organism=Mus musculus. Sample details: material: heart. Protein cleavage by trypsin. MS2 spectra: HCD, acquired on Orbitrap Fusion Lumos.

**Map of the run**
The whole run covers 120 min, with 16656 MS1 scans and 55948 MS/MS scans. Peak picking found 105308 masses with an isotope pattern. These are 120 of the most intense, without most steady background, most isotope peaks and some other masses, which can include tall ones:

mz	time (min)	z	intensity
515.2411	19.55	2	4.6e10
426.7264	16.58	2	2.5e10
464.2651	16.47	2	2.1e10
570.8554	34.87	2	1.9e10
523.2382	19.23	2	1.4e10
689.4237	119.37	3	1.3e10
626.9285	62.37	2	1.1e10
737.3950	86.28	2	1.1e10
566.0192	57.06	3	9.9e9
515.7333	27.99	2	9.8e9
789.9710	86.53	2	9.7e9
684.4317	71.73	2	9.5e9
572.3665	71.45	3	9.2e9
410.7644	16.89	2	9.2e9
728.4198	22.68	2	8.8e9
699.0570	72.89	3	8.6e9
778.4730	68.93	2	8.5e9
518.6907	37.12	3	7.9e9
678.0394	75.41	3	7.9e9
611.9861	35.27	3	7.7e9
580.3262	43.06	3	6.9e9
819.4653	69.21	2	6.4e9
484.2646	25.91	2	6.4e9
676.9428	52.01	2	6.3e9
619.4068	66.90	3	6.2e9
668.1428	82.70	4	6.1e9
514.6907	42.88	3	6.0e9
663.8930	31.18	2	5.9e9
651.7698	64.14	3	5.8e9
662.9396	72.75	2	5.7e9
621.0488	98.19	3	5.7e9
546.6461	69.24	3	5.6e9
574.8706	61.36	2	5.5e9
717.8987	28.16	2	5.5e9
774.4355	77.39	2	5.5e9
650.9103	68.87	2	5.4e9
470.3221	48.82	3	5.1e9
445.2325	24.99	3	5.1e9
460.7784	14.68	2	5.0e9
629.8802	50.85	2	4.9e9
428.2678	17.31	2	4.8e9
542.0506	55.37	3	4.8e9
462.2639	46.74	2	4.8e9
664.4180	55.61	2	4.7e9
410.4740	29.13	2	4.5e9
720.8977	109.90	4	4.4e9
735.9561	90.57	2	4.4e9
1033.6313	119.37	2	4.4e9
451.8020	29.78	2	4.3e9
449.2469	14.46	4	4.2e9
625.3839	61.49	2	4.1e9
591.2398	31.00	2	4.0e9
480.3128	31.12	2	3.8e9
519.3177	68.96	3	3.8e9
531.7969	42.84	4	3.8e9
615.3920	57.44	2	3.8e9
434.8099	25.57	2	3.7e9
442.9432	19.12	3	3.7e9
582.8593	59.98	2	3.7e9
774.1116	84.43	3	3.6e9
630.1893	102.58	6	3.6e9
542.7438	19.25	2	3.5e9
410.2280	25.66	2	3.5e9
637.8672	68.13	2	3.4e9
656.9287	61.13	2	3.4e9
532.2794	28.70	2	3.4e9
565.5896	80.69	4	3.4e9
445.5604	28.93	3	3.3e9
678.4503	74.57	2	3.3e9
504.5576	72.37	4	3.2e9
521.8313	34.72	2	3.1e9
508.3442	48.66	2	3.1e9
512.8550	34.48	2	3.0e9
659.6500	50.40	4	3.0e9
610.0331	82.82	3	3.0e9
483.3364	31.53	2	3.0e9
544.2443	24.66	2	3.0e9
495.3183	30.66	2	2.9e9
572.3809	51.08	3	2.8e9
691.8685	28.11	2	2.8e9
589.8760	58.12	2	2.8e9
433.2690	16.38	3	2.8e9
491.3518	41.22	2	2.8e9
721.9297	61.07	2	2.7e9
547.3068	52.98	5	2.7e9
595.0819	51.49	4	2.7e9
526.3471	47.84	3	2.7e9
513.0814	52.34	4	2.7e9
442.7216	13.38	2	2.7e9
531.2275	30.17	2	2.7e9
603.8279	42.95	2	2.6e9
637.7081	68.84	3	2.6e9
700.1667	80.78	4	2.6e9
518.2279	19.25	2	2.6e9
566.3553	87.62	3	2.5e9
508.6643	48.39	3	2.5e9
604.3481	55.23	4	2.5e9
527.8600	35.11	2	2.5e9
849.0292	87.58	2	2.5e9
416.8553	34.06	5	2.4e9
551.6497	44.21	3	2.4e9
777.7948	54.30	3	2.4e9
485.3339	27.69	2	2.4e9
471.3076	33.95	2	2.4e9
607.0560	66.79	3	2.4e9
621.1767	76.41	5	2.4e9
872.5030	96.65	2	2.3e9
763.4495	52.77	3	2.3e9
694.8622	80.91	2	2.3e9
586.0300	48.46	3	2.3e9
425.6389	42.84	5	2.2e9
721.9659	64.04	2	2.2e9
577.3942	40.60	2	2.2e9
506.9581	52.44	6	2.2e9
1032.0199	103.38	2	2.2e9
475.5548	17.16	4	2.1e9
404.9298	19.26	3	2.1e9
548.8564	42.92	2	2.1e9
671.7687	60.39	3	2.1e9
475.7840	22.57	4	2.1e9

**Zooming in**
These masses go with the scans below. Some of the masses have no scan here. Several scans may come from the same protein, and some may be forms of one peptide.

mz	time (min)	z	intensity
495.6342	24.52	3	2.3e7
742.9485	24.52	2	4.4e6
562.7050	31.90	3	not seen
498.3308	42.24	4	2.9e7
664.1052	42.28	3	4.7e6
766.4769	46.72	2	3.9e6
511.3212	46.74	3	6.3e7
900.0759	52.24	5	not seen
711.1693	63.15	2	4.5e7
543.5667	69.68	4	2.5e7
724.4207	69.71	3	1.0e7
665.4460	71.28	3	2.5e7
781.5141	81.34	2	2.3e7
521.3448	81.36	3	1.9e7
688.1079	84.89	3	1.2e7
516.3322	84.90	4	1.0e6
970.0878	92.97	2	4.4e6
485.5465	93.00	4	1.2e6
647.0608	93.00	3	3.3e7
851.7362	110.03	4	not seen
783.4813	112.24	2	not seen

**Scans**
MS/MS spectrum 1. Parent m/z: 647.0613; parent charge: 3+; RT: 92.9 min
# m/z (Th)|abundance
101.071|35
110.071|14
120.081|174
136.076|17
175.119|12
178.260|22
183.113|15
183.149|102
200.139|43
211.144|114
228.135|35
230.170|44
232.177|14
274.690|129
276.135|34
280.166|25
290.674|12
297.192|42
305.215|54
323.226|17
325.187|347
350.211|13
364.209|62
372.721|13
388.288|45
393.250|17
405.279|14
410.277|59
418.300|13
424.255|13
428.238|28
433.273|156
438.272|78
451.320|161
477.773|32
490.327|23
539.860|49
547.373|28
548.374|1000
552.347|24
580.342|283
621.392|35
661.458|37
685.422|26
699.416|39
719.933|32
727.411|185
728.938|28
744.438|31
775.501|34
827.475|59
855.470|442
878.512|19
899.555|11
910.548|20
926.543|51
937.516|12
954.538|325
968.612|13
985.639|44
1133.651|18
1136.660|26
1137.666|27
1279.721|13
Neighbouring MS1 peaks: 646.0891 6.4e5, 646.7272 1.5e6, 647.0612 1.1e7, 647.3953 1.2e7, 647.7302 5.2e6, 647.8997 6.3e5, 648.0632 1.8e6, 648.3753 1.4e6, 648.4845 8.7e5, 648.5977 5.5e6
Annotated peaks:
y1	451.32
y2	548.37
y2^2+	274.69
y3	661.46
y4	775.50
y6	985.64
b1	433.27
b2	580.34
b3	727.41
b4	855.47
b5	954.54
y6-17	968.61
b5-17	937.52
a1	405.28
a2	552.35
a3	699.42
a4	827.48
a5	926.54
internal-PL-28	183.15
internal-QV-28	200.14
internal-PL	211.14
internal-QV	228.14
internal-FQ	276.14
internal-QVP	325.19
internal-VPLN	424.26
internal-QVPL	438.27
immonium Q	101.07
immonium F	120.08
whole tag	305.22
Best candidate: [TMTpro]-QFFQVPLNIPK[TMTpro] 99%

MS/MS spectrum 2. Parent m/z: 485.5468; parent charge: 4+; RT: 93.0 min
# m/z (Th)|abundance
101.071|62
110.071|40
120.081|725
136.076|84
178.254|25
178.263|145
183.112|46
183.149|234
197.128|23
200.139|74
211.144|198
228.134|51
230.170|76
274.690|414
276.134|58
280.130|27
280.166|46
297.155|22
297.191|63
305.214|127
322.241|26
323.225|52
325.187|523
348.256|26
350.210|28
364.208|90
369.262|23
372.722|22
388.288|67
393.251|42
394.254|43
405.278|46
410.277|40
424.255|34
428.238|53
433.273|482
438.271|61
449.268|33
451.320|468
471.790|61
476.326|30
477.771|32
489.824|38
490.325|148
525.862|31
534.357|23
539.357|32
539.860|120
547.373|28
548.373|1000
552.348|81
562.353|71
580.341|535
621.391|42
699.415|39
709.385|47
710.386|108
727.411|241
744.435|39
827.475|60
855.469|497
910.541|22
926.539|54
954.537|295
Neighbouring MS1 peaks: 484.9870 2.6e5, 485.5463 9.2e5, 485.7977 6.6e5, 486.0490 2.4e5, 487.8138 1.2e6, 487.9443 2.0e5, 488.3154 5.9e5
The same neutral mass as scan 1, at another charge and at about the same time. Recurring here: scan 1's b1, b2, b3, b4, b5, y1, y2 and y2^2+.
Annotated peaks:
y1	451.32
y2	548.37
y2^2+	274.69
b1	433.27
b2	580.34
b3	727.41
b4	855.47
b5	954.54
b3-17	710.39
a1	405.28
a2	552.35
a3	699.42
a4	827.48
a5	926.54
internal-PL-28	183.15
internal-VP	197.13
internal-QV-28	200.14
internal-PL	211.14
internal-QV	228.13
internal-FQ	276.13
internal-QVP	325.19
internal-VPLN	424.26
internal-QVPL	438.27
immonium Q	101.07
immonium F	120.08
whole tag	305.21
Best candidate: [TMTpro]-QFFQVPLNIPK[TMTpro] 99%

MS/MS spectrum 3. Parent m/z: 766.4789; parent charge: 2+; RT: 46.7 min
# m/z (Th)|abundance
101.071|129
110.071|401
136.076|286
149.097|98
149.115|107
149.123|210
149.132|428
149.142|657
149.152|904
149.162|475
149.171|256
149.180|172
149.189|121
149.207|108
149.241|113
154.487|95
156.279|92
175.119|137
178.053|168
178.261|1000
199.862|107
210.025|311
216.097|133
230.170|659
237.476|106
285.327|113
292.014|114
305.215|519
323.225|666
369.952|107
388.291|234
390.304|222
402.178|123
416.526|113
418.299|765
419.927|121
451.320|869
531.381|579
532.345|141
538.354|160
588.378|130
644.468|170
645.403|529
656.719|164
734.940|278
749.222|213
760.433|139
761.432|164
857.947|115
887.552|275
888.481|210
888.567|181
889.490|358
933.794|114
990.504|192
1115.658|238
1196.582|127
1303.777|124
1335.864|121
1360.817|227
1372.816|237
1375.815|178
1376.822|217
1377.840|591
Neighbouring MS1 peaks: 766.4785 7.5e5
Annotated peaks:
y1	451.32
y2	588.38
y3	645.40
y4	760.43
y6	888.48
b1	418.30
b2	531.38
b3	644.47
b6	887.55
a1	390.30
immonium H	110.07
whole tag	305.22
Best candidate: [TMTpro]-LLIGADGHK[TMTpro] 99%

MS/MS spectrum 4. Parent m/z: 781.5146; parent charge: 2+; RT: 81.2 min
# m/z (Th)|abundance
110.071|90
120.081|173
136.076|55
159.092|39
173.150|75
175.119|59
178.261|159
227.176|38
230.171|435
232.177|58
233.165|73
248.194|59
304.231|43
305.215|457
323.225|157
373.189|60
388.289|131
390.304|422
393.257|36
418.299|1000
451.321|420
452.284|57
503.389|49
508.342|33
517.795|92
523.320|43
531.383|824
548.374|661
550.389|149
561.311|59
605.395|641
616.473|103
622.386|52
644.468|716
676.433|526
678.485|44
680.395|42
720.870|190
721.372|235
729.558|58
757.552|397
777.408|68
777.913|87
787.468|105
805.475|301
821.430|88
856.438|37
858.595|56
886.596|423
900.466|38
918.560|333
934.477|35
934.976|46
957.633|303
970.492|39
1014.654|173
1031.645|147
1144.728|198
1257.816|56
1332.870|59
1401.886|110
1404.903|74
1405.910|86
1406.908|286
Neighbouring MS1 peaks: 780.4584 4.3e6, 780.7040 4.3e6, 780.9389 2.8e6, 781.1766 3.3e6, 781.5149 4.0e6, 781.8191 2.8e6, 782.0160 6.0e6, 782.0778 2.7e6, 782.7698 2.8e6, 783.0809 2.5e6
Annotated peaks:
y1	451.32
y2	548.37
y3	605.40
y4	676.43
y5	805.48
y6	918.56
y7	1031.65
y8	1144.73
b1	418.30
b2	531.38
b3	644.47
b4	757.55
b5	886.60
b6	957.63
b7	1014.65
y5-18	787.47
a1	390.30
a2	503.39
a3	616.47
a4	729.56
a5	858.60
internal-LL	227.18
whole tag	305.22
Best candidate: [TMTpro]-ILLLEAGPK[TMTpro] 99%

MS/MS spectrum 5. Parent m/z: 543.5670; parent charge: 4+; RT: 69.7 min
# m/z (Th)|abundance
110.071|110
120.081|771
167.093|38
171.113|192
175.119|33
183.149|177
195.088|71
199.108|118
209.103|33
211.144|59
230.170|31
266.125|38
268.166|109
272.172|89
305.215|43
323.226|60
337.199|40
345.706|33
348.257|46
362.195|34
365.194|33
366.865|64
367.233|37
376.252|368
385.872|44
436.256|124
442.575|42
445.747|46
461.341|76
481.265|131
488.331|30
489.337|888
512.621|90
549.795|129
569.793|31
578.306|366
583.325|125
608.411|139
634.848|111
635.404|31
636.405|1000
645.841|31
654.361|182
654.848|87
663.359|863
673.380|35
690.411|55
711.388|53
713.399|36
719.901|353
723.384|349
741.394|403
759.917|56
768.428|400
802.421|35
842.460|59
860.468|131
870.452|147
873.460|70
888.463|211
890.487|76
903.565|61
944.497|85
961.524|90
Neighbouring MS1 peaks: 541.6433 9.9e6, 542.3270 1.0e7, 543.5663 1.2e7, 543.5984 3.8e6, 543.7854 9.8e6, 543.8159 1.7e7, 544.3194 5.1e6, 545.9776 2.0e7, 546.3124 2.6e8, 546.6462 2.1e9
Annotated peaks:
y1	175.12
y2	272.17
y5	690.41
y5^2+	345.71
y7	890.49
y7^2+	445.75
y8	961.52
y8^2+	481.27
y9^2+	549.80
y9^3+	366.87
y10^2+	578.31
y10^3+	385.87
y11^2+	634.85
y12^2+	663.36
y12^3+	442.58
y13^2+	719.90
y14^2+	768.43
y14^3+	512.62
b1	376.25
b2	489.34
b3	636.41
b6	903.57
y5-17	673.38
y6-17	802.42
y7-17	873.46
y8-17	944.50
y10-17^2+	569.79
y12-17^2+	654.85
y13-17^2+	711.39
y14-17^2+	759.92
a1	348.26
a2	461.34
a3	608.41
internal-GH-28	167.09
internal-LG	171.11
internal-PL-28	183.15
internal-GH	195.09
internal-HA	209.10
internal-PL	211.14
internal-GHA	266.13
internal-PLG	268.17
internal-GLGH	365.19
immonium H	110.07
immonium F	120.08
whole tag	305.22
Best candidate: [TMTpro]-ALFPLGLGHAAEYVRPR 99%

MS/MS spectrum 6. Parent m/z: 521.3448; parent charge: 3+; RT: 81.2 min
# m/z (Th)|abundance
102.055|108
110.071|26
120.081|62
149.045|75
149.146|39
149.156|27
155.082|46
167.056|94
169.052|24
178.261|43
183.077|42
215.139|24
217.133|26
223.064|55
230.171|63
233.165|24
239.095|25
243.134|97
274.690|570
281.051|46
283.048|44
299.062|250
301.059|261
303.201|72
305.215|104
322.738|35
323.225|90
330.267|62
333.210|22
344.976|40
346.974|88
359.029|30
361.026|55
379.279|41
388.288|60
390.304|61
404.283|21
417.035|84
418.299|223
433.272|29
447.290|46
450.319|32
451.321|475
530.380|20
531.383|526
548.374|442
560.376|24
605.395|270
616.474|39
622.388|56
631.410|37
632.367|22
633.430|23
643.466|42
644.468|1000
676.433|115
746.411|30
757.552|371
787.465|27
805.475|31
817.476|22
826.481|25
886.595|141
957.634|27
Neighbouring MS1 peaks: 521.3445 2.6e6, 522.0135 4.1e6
Same neutral mass as scan 4, at another charge and at about the same time. Recurring here: that scan's b4, b5, b6, y1, y2, y3, y4 and y5.
Annotated peaks:
y1	451.32
y2	548.37
y2^2+	274.69
y3	605.40
y3^2+	303.20
y4	676.43
y5	805.48
b1	418.30
b2	531.38
b3	644.47
b4	757.55
b5	886.60
b6	957.63
y5-18	787.47
a1	390.30
a3	616.47
internal-GP	155.08
internal-LE-28	215.14
internal-LE	243.13
immonium E	102.06
whole tag	305.22
Best candidate: [TMTpro]-ILLLEAGPK[TMTpro] 99%

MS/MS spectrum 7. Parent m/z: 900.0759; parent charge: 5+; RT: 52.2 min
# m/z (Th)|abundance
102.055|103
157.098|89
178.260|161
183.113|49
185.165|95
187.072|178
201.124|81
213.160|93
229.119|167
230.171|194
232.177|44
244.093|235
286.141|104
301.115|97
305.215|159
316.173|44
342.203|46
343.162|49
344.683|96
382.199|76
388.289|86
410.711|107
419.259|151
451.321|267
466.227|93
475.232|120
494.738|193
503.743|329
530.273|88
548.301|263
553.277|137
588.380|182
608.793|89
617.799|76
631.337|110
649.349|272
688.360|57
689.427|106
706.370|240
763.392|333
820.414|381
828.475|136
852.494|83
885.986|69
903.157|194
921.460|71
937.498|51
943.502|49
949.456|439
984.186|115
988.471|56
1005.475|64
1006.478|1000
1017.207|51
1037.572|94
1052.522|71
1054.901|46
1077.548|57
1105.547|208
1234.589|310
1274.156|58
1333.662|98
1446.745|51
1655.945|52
Annotated peaks:
y1	451.32
y2	588.38
y3	689.43
y4	852.49
y6	1037.57
y9	1655.95
y9^2+	828.48
y10^2+	885.99
y11^2+	943.50
y15^3+	903.16
y17^3+	984.19
y18^3+	1017.21
y19^3+	1054.90
b1	419.26
b2	548.30
b3	649.35
b4	706.37
b5	763.39
b6	820.41
b7	949.46
b8	1006.48
b9	1105.55
b10	1234.59
b11	1333.66
b12	1446.75
b3-18	631.34
b4-18	688.36
b8-18	988.47
a7	921.46
a9	1077.55
internal-GV	157.10
internal-VL-28	185.17
internal-GE	187.07
internal-VE-28	201.12
internal-VL	213.16
internal-VE	229.12
internal-NE	244.09
internal-EGV	286.14
internal-GGGE	301.12
internal-EVL	342.20
internal-VNE	343.16
internal-PYEK[TMTpro]D	937.50
internal-PYEK[TMTpro]DD	1052.52
immonium E	102.06
whole tag	305.22
Best candidate: [TMTpro]-NETGGGEGVEVLVNEPYEK[TMTpro]DDGEK[TMTpro]GQYTHK[TMTpro] selected as M+1 95%

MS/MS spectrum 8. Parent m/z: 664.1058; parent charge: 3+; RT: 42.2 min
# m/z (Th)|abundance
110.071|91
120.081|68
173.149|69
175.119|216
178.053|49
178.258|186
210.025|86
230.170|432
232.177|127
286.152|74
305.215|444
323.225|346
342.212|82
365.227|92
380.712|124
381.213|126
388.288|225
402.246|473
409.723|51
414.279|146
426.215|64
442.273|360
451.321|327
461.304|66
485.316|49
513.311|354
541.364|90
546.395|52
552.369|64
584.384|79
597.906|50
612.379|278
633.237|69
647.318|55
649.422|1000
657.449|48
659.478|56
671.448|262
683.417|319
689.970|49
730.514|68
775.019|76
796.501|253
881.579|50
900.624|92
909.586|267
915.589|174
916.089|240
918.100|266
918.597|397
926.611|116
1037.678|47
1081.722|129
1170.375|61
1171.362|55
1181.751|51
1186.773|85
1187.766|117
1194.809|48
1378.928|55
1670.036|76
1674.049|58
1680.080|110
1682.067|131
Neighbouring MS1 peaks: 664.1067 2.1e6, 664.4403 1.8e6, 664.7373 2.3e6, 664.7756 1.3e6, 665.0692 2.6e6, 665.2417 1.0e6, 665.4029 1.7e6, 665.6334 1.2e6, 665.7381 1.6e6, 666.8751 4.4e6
Annotated peaks:
y1	451.32
y2	552.37
y3	649.42
y4	1081.72
y4^2+	541.36
y5	1194.81
y5^2+	597.91
y7	1378.93
y7^2+	689.97
y9^2+	775.02
b1	442.27
b2	513.31
b3	612.38
b4	683.42
b4^2+	342.21
b5	796.50
b6	909.59
b7^2+	671.45
a1	414.28
a2	485.32
a3	584.38
internal-LK[TMTpro]	546.40
internal-LLK[TMTpro]	659.48
internal-ALLK[TMTpro]	730.51
immonium H	110.07
whole tag	305.22
Best candidate: [TMTpro]-HAVALLK[TMTpro]PTK[TMTpro] 99%

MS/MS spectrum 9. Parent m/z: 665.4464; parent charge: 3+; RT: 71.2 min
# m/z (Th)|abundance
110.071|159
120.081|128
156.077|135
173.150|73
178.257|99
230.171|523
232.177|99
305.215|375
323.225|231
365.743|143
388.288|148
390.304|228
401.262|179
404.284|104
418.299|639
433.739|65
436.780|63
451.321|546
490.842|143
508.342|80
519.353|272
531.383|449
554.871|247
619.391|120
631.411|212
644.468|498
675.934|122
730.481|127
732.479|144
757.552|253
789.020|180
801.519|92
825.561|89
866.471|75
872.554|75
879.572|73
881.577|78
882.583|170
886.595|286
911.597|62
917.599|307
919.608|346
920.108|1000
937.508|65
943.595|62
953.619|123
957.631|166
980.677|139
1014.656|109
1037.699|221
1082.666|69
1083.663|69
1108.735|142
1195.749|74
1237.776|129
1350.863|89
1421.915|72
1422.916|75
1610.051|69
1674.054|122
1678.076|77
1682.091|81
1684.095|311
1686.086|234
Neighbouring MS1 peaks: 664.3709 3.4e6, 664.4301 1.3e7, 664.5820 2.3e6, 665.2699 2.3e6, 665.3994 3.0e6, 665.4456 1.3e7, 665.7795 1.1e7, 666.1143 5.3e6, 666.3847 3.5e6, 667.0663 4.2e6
Compared with scan 4, the neutral mass is about 432.30 Da heavier. Shared peaks include scan 4's b1, b2, b3, b4, b5, b6, b7 and y1. Shifted by that mass: that scan's y2 to 980.68 (y3 here), y3 to 1037.70 (y4 here), y4 to 1108.74 (y5 here), y5 to 1237.78 (y6 here), y6 to 1350.86 (y7 here).
Annotated peaks:
y1	451.32
y3	980.68
y3^2+	490.84
y4	1037.70
y4^2+	519.35
y5	1108.74
y5^2+	554.87
y6	1237.78
y6^2+	619.39
y7	1350.86
y7^2+	675.93
y8^2+	732.48
y9^2+	789.02
b1	418.30
b2	531.38
b3	644.47
b4	757.55
b5	886.60
b6	957.63
b7	1014.66
a1	390.30
whole tag	305.22
Best candidate: [TMTpro]-ILLLEAGPK[TMTpro]K[TMTpro] 99%

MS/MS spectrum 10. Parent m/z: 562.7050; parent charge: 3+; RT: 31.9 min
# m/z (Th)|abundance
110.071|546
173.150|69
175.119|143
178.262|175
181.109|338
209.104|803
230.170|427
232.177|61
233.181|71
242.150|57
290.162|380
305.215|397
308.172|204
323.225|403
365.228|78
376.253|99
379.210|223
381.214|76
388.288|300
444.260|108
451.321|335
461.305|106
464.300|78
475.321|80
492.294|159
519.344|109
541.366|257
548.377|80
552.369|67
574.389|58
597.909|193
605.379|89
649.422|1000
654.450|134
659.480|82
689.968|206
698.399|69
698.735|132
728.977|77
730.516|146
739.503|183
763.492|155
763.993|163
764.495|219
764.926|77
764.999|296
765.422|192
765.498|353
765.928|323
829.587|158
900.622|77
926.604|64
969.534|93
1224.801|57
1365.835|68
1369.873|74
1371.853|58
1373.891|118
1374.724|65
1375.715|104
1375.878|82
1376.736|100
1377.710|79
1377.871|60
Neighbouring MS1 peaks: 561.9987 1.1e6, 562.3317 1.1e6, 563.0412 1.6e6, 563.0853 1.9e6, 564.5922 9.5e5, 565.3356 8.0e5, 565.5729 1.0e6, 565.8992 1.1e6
Relative to scan 8, this peptide measures about 304.20 Da lighter. Shared peaks include scan 8's y1, y2, y3, y4^2+, y5^2+ and y7^2+. Moved by the same mass: scan 8's b2 to 209.10, b3 to 308.17, b4 to 379.21, b5 to 492.29, b6 to 605.38.
Annotated peaks:
y1	451.32
y2	552.37
y3	649.42
y4^2+	541.37
y5^2+	597.91
y6^2+	654.45
y7^2+	689.97
y8^2+	739.50
b2	209.10
b3	308.17
b4	379.21
b5	492.29
b6	605.38
b7^2+	519.34
b3-18	290.16
a2	181.11
a5	464.30
internal-AVA	242.15
internal-LLK[TMTpro]	659.48
internal-ALLK[TMTpro]	730.52
immonium H	110.07
whole tag	305.22
Best candidate: HAVALLK[TMTpro]PTK[TMTpro] 99%

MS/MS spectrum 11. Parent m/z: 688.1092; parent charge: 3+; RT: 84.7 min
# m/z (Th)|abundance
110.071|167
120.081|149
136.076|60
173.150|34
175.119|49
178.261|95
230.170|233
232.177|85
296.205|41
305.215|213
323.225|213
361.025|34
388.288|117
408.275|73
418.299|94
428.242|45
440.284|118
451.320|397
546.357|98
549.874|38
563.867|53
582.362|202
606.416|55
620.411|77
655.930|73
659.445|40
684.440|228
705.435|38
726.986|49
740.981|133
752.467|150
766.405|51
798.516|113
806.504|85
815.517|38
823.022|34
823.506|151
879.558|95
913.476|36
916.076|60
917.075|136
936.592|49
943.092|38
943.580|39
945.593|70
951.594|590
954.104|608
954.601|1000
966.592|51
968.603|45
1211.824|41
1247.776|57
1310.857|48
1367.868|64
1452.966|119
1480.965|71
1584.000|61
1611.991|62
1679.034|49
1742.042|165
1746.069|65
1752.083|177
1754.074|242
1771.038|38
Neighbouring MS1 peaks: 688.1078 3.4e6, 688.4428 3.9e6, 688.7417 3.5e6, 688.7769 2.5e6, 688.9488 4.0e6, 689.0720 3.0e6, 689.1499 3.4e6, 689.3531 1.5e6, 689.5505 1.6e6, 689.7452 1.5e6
Annotated peaks:
y1	451.32
y2	582.36
y4	752.47
y5	823.51
y6	936.59
y9	1247.78
y12^2+	823.02
b1	418.30
b2	546.36
b3	659.45
b4^2+	408.28
b7^2+	563.87
b8^2+	620.41
b9	1310.86
b9^2+	655.93
b10	1367.87
b10^2+	684.44
b11	1480.97
b11^2+	740.98
b12	1611.99
b12^2+	806.50
b4-17	798.52
a11	1452.97
a12	1584.00
whole tag	305.22
Best candidate: [TMTpro]-LQLRPTLIAGIMK[TMTpro] 99%

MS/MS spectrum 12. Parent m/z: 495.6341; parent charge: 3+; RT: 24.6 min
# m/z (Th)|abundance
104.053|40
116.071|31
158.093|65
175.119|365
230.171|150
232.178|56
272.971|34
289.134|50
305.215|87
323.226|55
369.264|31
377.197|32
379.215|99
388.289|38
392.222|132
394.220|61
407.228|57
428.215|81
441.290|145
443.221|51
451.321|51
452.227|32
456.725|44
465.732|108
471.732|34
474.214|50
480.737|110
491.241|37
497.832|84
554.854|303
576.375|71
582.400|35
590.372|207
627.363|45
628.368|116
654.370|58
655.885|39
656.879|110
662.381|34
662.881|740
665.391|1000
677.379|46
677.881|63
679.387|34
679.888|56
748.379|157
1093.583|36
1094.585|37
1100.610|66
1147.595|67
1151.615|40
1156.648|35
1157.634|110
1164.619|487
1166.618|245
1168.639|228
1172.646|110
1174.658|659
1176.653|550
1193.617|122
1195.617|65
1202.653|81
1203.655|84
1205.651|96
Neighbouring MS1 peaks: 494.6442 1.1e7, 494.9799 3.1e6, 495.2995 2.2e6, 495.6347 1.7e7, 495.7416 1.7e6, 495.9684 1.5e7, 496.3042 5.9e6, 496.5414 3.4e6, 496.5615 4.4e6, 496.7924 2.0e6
Annotated peaks:
y1	175.12
y3	377.20
y4	491.24
y7	748.38
b1^2+	369.26
b3^2+	441.29
b4^2+	497.83
b5^2+	554.85
b6^2+	590.37
y1-17	158.09
y2-17	289.13
y4-17	474.21
immonium M	104.05
whole tag	305.22
Best candidate: [TMTpro]-K[TMTpro]GSINAMR 99%

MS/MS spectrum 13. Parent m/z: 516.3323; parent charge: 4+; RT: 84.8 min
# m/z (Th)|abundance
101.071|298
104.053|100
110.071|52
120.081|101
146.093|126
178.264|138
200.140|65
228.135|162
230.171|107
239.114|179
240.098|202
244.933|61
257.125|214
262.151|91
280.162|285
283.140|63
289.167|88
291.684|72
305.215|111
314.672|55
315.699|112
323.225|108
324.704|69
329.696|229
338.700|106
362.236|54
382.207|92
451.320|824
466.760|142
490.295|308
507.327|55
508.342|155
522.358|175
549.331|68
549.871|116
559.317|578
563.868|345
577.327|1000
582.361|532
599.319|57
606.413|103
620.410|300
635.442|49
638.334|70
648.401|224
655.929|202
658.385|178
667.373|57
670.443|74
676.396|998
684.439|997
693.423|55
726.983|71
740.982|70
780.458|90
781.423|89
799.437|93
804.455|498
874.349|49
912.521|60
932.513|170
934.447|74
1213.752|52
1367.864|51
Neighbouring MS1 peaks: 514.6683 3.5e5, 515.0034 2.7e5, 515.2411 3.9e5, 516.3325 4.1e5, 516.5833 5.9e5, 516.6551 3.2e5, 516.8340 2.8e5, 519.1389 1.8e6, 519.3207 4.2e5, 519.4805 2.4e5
The same neutral mass as scan 11, in a different charge state and at about the same time. Recurring here: that scan's b7^2+, b8^2+, b9^2+, b10, b10^2+, b11^2+, y1 and y2.
Annotated peaks:
y1	451.32
y2	582.36
y2^2+	291.68
b6^2+	507.33
b7^2+	563.87
b8^2+	620.41
b9^2+	655.93
b10	1367.86
b10^2+	684.44
b11^2+	740.98
immonium Q	101.07
immonium M	104.05
whole tag	305.22
Best candidate: [TMTpro]-LQLRPTLIAGIMK[TMTpro] 99%

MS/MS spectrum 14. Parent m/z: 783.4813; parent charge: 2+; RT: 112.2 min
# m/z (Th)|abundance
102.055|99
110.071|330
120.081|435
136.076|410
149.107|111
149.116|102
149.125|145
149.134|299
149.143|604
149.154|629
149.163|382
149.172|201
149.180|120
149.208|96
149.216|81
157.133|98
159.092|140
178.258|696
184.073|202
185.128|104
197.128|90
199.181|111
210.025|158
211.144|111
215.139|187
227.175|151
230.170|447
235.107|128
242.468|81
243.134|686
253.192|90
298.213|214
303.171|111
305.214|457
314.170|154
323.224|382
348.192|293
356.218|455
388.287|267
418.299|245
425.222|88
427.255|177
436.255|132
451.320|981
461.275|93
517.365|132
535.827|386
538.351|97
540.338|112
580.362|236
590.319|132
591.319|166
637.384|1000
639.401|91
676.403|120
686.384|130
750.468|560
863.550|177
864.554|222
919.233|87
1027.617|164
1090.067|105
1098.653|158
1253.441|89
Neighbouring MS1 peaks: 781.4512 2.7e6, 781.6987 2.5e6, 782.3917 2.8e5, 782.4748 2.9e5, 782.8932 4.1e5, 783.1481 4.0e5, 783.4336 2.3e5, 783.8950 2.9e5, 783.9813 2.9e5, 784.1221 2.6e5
Annotated peaks:
y1	451.32
y2	580.36
y3	637.38
y4	750.47
y5	863.55
b2	243.13
b3	356.22
b5	540.34
a2	215.14
internal-LLA	298.21
internal-LAY	348.19
internal-ELLA	427.26
internal-LLAY	461.28
immonium E	102.06
immonium Y	136.08
whole tag	305.21
Best candidate: LELLAYLLGEK[TMTpro] 99%

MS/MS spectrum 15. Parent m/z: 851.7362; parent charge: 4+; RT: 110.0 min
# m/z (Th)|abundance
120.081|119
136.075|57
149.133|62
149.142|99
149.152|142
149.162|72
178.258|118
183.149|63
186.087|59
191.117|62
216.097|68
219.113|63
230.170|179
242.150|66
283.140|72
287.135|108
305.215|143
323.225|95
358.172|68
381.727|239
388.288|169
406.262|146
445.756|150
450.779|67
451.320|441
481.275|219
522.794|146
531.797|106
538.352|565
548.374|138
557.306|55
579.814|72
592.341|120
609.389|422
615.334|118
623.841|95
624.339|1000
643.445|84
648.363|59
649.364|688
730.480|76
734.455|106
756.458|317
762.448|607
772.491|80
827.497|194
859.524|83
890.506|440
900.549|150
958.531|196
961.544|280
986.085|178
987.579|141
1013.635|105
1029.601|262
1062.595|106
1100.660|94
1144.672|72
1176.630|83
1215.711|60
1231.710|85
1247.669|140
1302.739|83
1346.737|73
Annotated peaks:
y1	451.32
y2	538.35
y3	609.39
y4	756.46
y5	827.50
y6	958.53
y12^2+	986.09
y13^2+	1029.60
b1	406.26
b2	592.34
b3	649.36
b4	762.45
b5	890.51
b6	961.54
b7	1062.60
b8	1176.63
b9	1247.67
b10	1346.74
a4	734.46
internal-NA	186.09
internal-AF-28	191.12
internal-TN	216.10
internal-AF	219.11
internal-LQ	242.15
internal-ATN	287.14
internal-ATNA	358.17
internal-PLK[TMTpro]	643.45
internal-SPLK[TMTpro]	730.48
internal-PLK[TMTpro]E	772.49
internal-PLK[TMTpro]EQ	900.55
internal-PLK[TMTpro]EQI	1013.64
immonium F	120.08
whole tag	305.22
Best candidate: [TMTpro]-TWGLQATNAVSPLK[TMTpro]EQIMAFASK[TMTpro] 99%

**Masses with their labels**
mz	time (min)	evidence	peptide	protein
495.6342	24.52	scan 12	[TMTpro]-K[TMTpro]GSINAMR	Gstk1
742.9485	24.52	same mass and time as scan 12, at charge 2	[TMTpro]-K[TMTpro]GSINAMR	Gstk1
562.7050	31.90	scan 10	HAVALLK[TMTpro]PTK[TMTpro]	Coq6
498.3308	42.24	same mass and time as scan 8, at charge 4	[TMTpro]-HAVALLK[TMTpro]PTK[TMTpro]	Coq6
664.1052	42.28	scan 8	[TMTpro]-HAVALLK[TMTpro]PTK[TMTpro]	Coq6
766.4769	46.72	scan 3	[TMTpro]-LLIGADGHK[TMTpro]	Coq6
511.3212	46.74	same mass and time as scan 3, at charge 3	[TMTpro]-LLIGADGHK[TMTpro]	Coq6
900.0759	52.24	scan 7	[TMTpro]-NETGGGEGVEVLVNEPYEK[TMTpro]DDGEK[TMTpro]GQYTHK[TMTpro] selected as M+1	Pitpna
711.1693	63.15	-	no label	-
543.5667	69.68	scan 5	[TMTpro]-ALFPLGLGHAAEYVRPR	Coq6
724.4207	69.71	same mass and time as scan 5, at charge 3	[TMTpro]-ALFPLGLGHAAEYVRPR	Coq6
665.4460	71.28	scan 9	[TMTpro]-ILLLEAGPK[TMTpro]K[TMTpro]	Coq6
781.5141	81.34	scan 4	[TMTpro]-ILLLEAGPK[TMTpro]	Coq6
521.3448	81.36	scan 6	[TMTpro]-ILLLEAGPK[TMTpro]	Coq6
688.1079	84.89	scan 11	[TMTpro]-LQLRPTLIAGIMK[TMTpro]	Gstk1
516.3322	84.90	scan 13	[TMTpro]-LQLRPTLIAGIMK[TMTpro]	Gstk1
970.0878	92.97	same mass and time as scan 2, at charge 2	[TMTpro]-QFFQVPLNIPK[TMTpro]	Gstk1
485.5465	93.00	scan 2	[TMTpro]-QFFQVPLNIPK[TMTpro]	Gstk1
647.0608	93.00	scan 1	[TMTpro]-QFFQVPLNIPK[TMTpro]	Gstk1
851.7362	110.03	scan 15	[TMTpro]-TWGLQATNAVSPLK[TMTpro]EQIMAFASK[TMTpro]	Coq6
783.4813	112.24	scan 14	LELLAYLLGEK[TMTpro]	Gstk1

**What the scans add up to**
- Scans 1, 2, 11, 12, 13 and 14: 4 peptides of Glutathione S-transferase kappa 1 (Gstk1, Q9DCM2). These scans cover residues 37-49, 75-85, 94-101 and 203-213 of its 226 residues.
- Scans 3, 4, 5, 6, 8, 9, 10 and 15: 6 peptides of Ubiquinone biosynthesis monooxygenase COQ6, mitochondrial (Coq6, Q8R1S0). These scans cover residues 73-82, 211-219, 324-333, 352-368 and 454-476 of its 476 residues.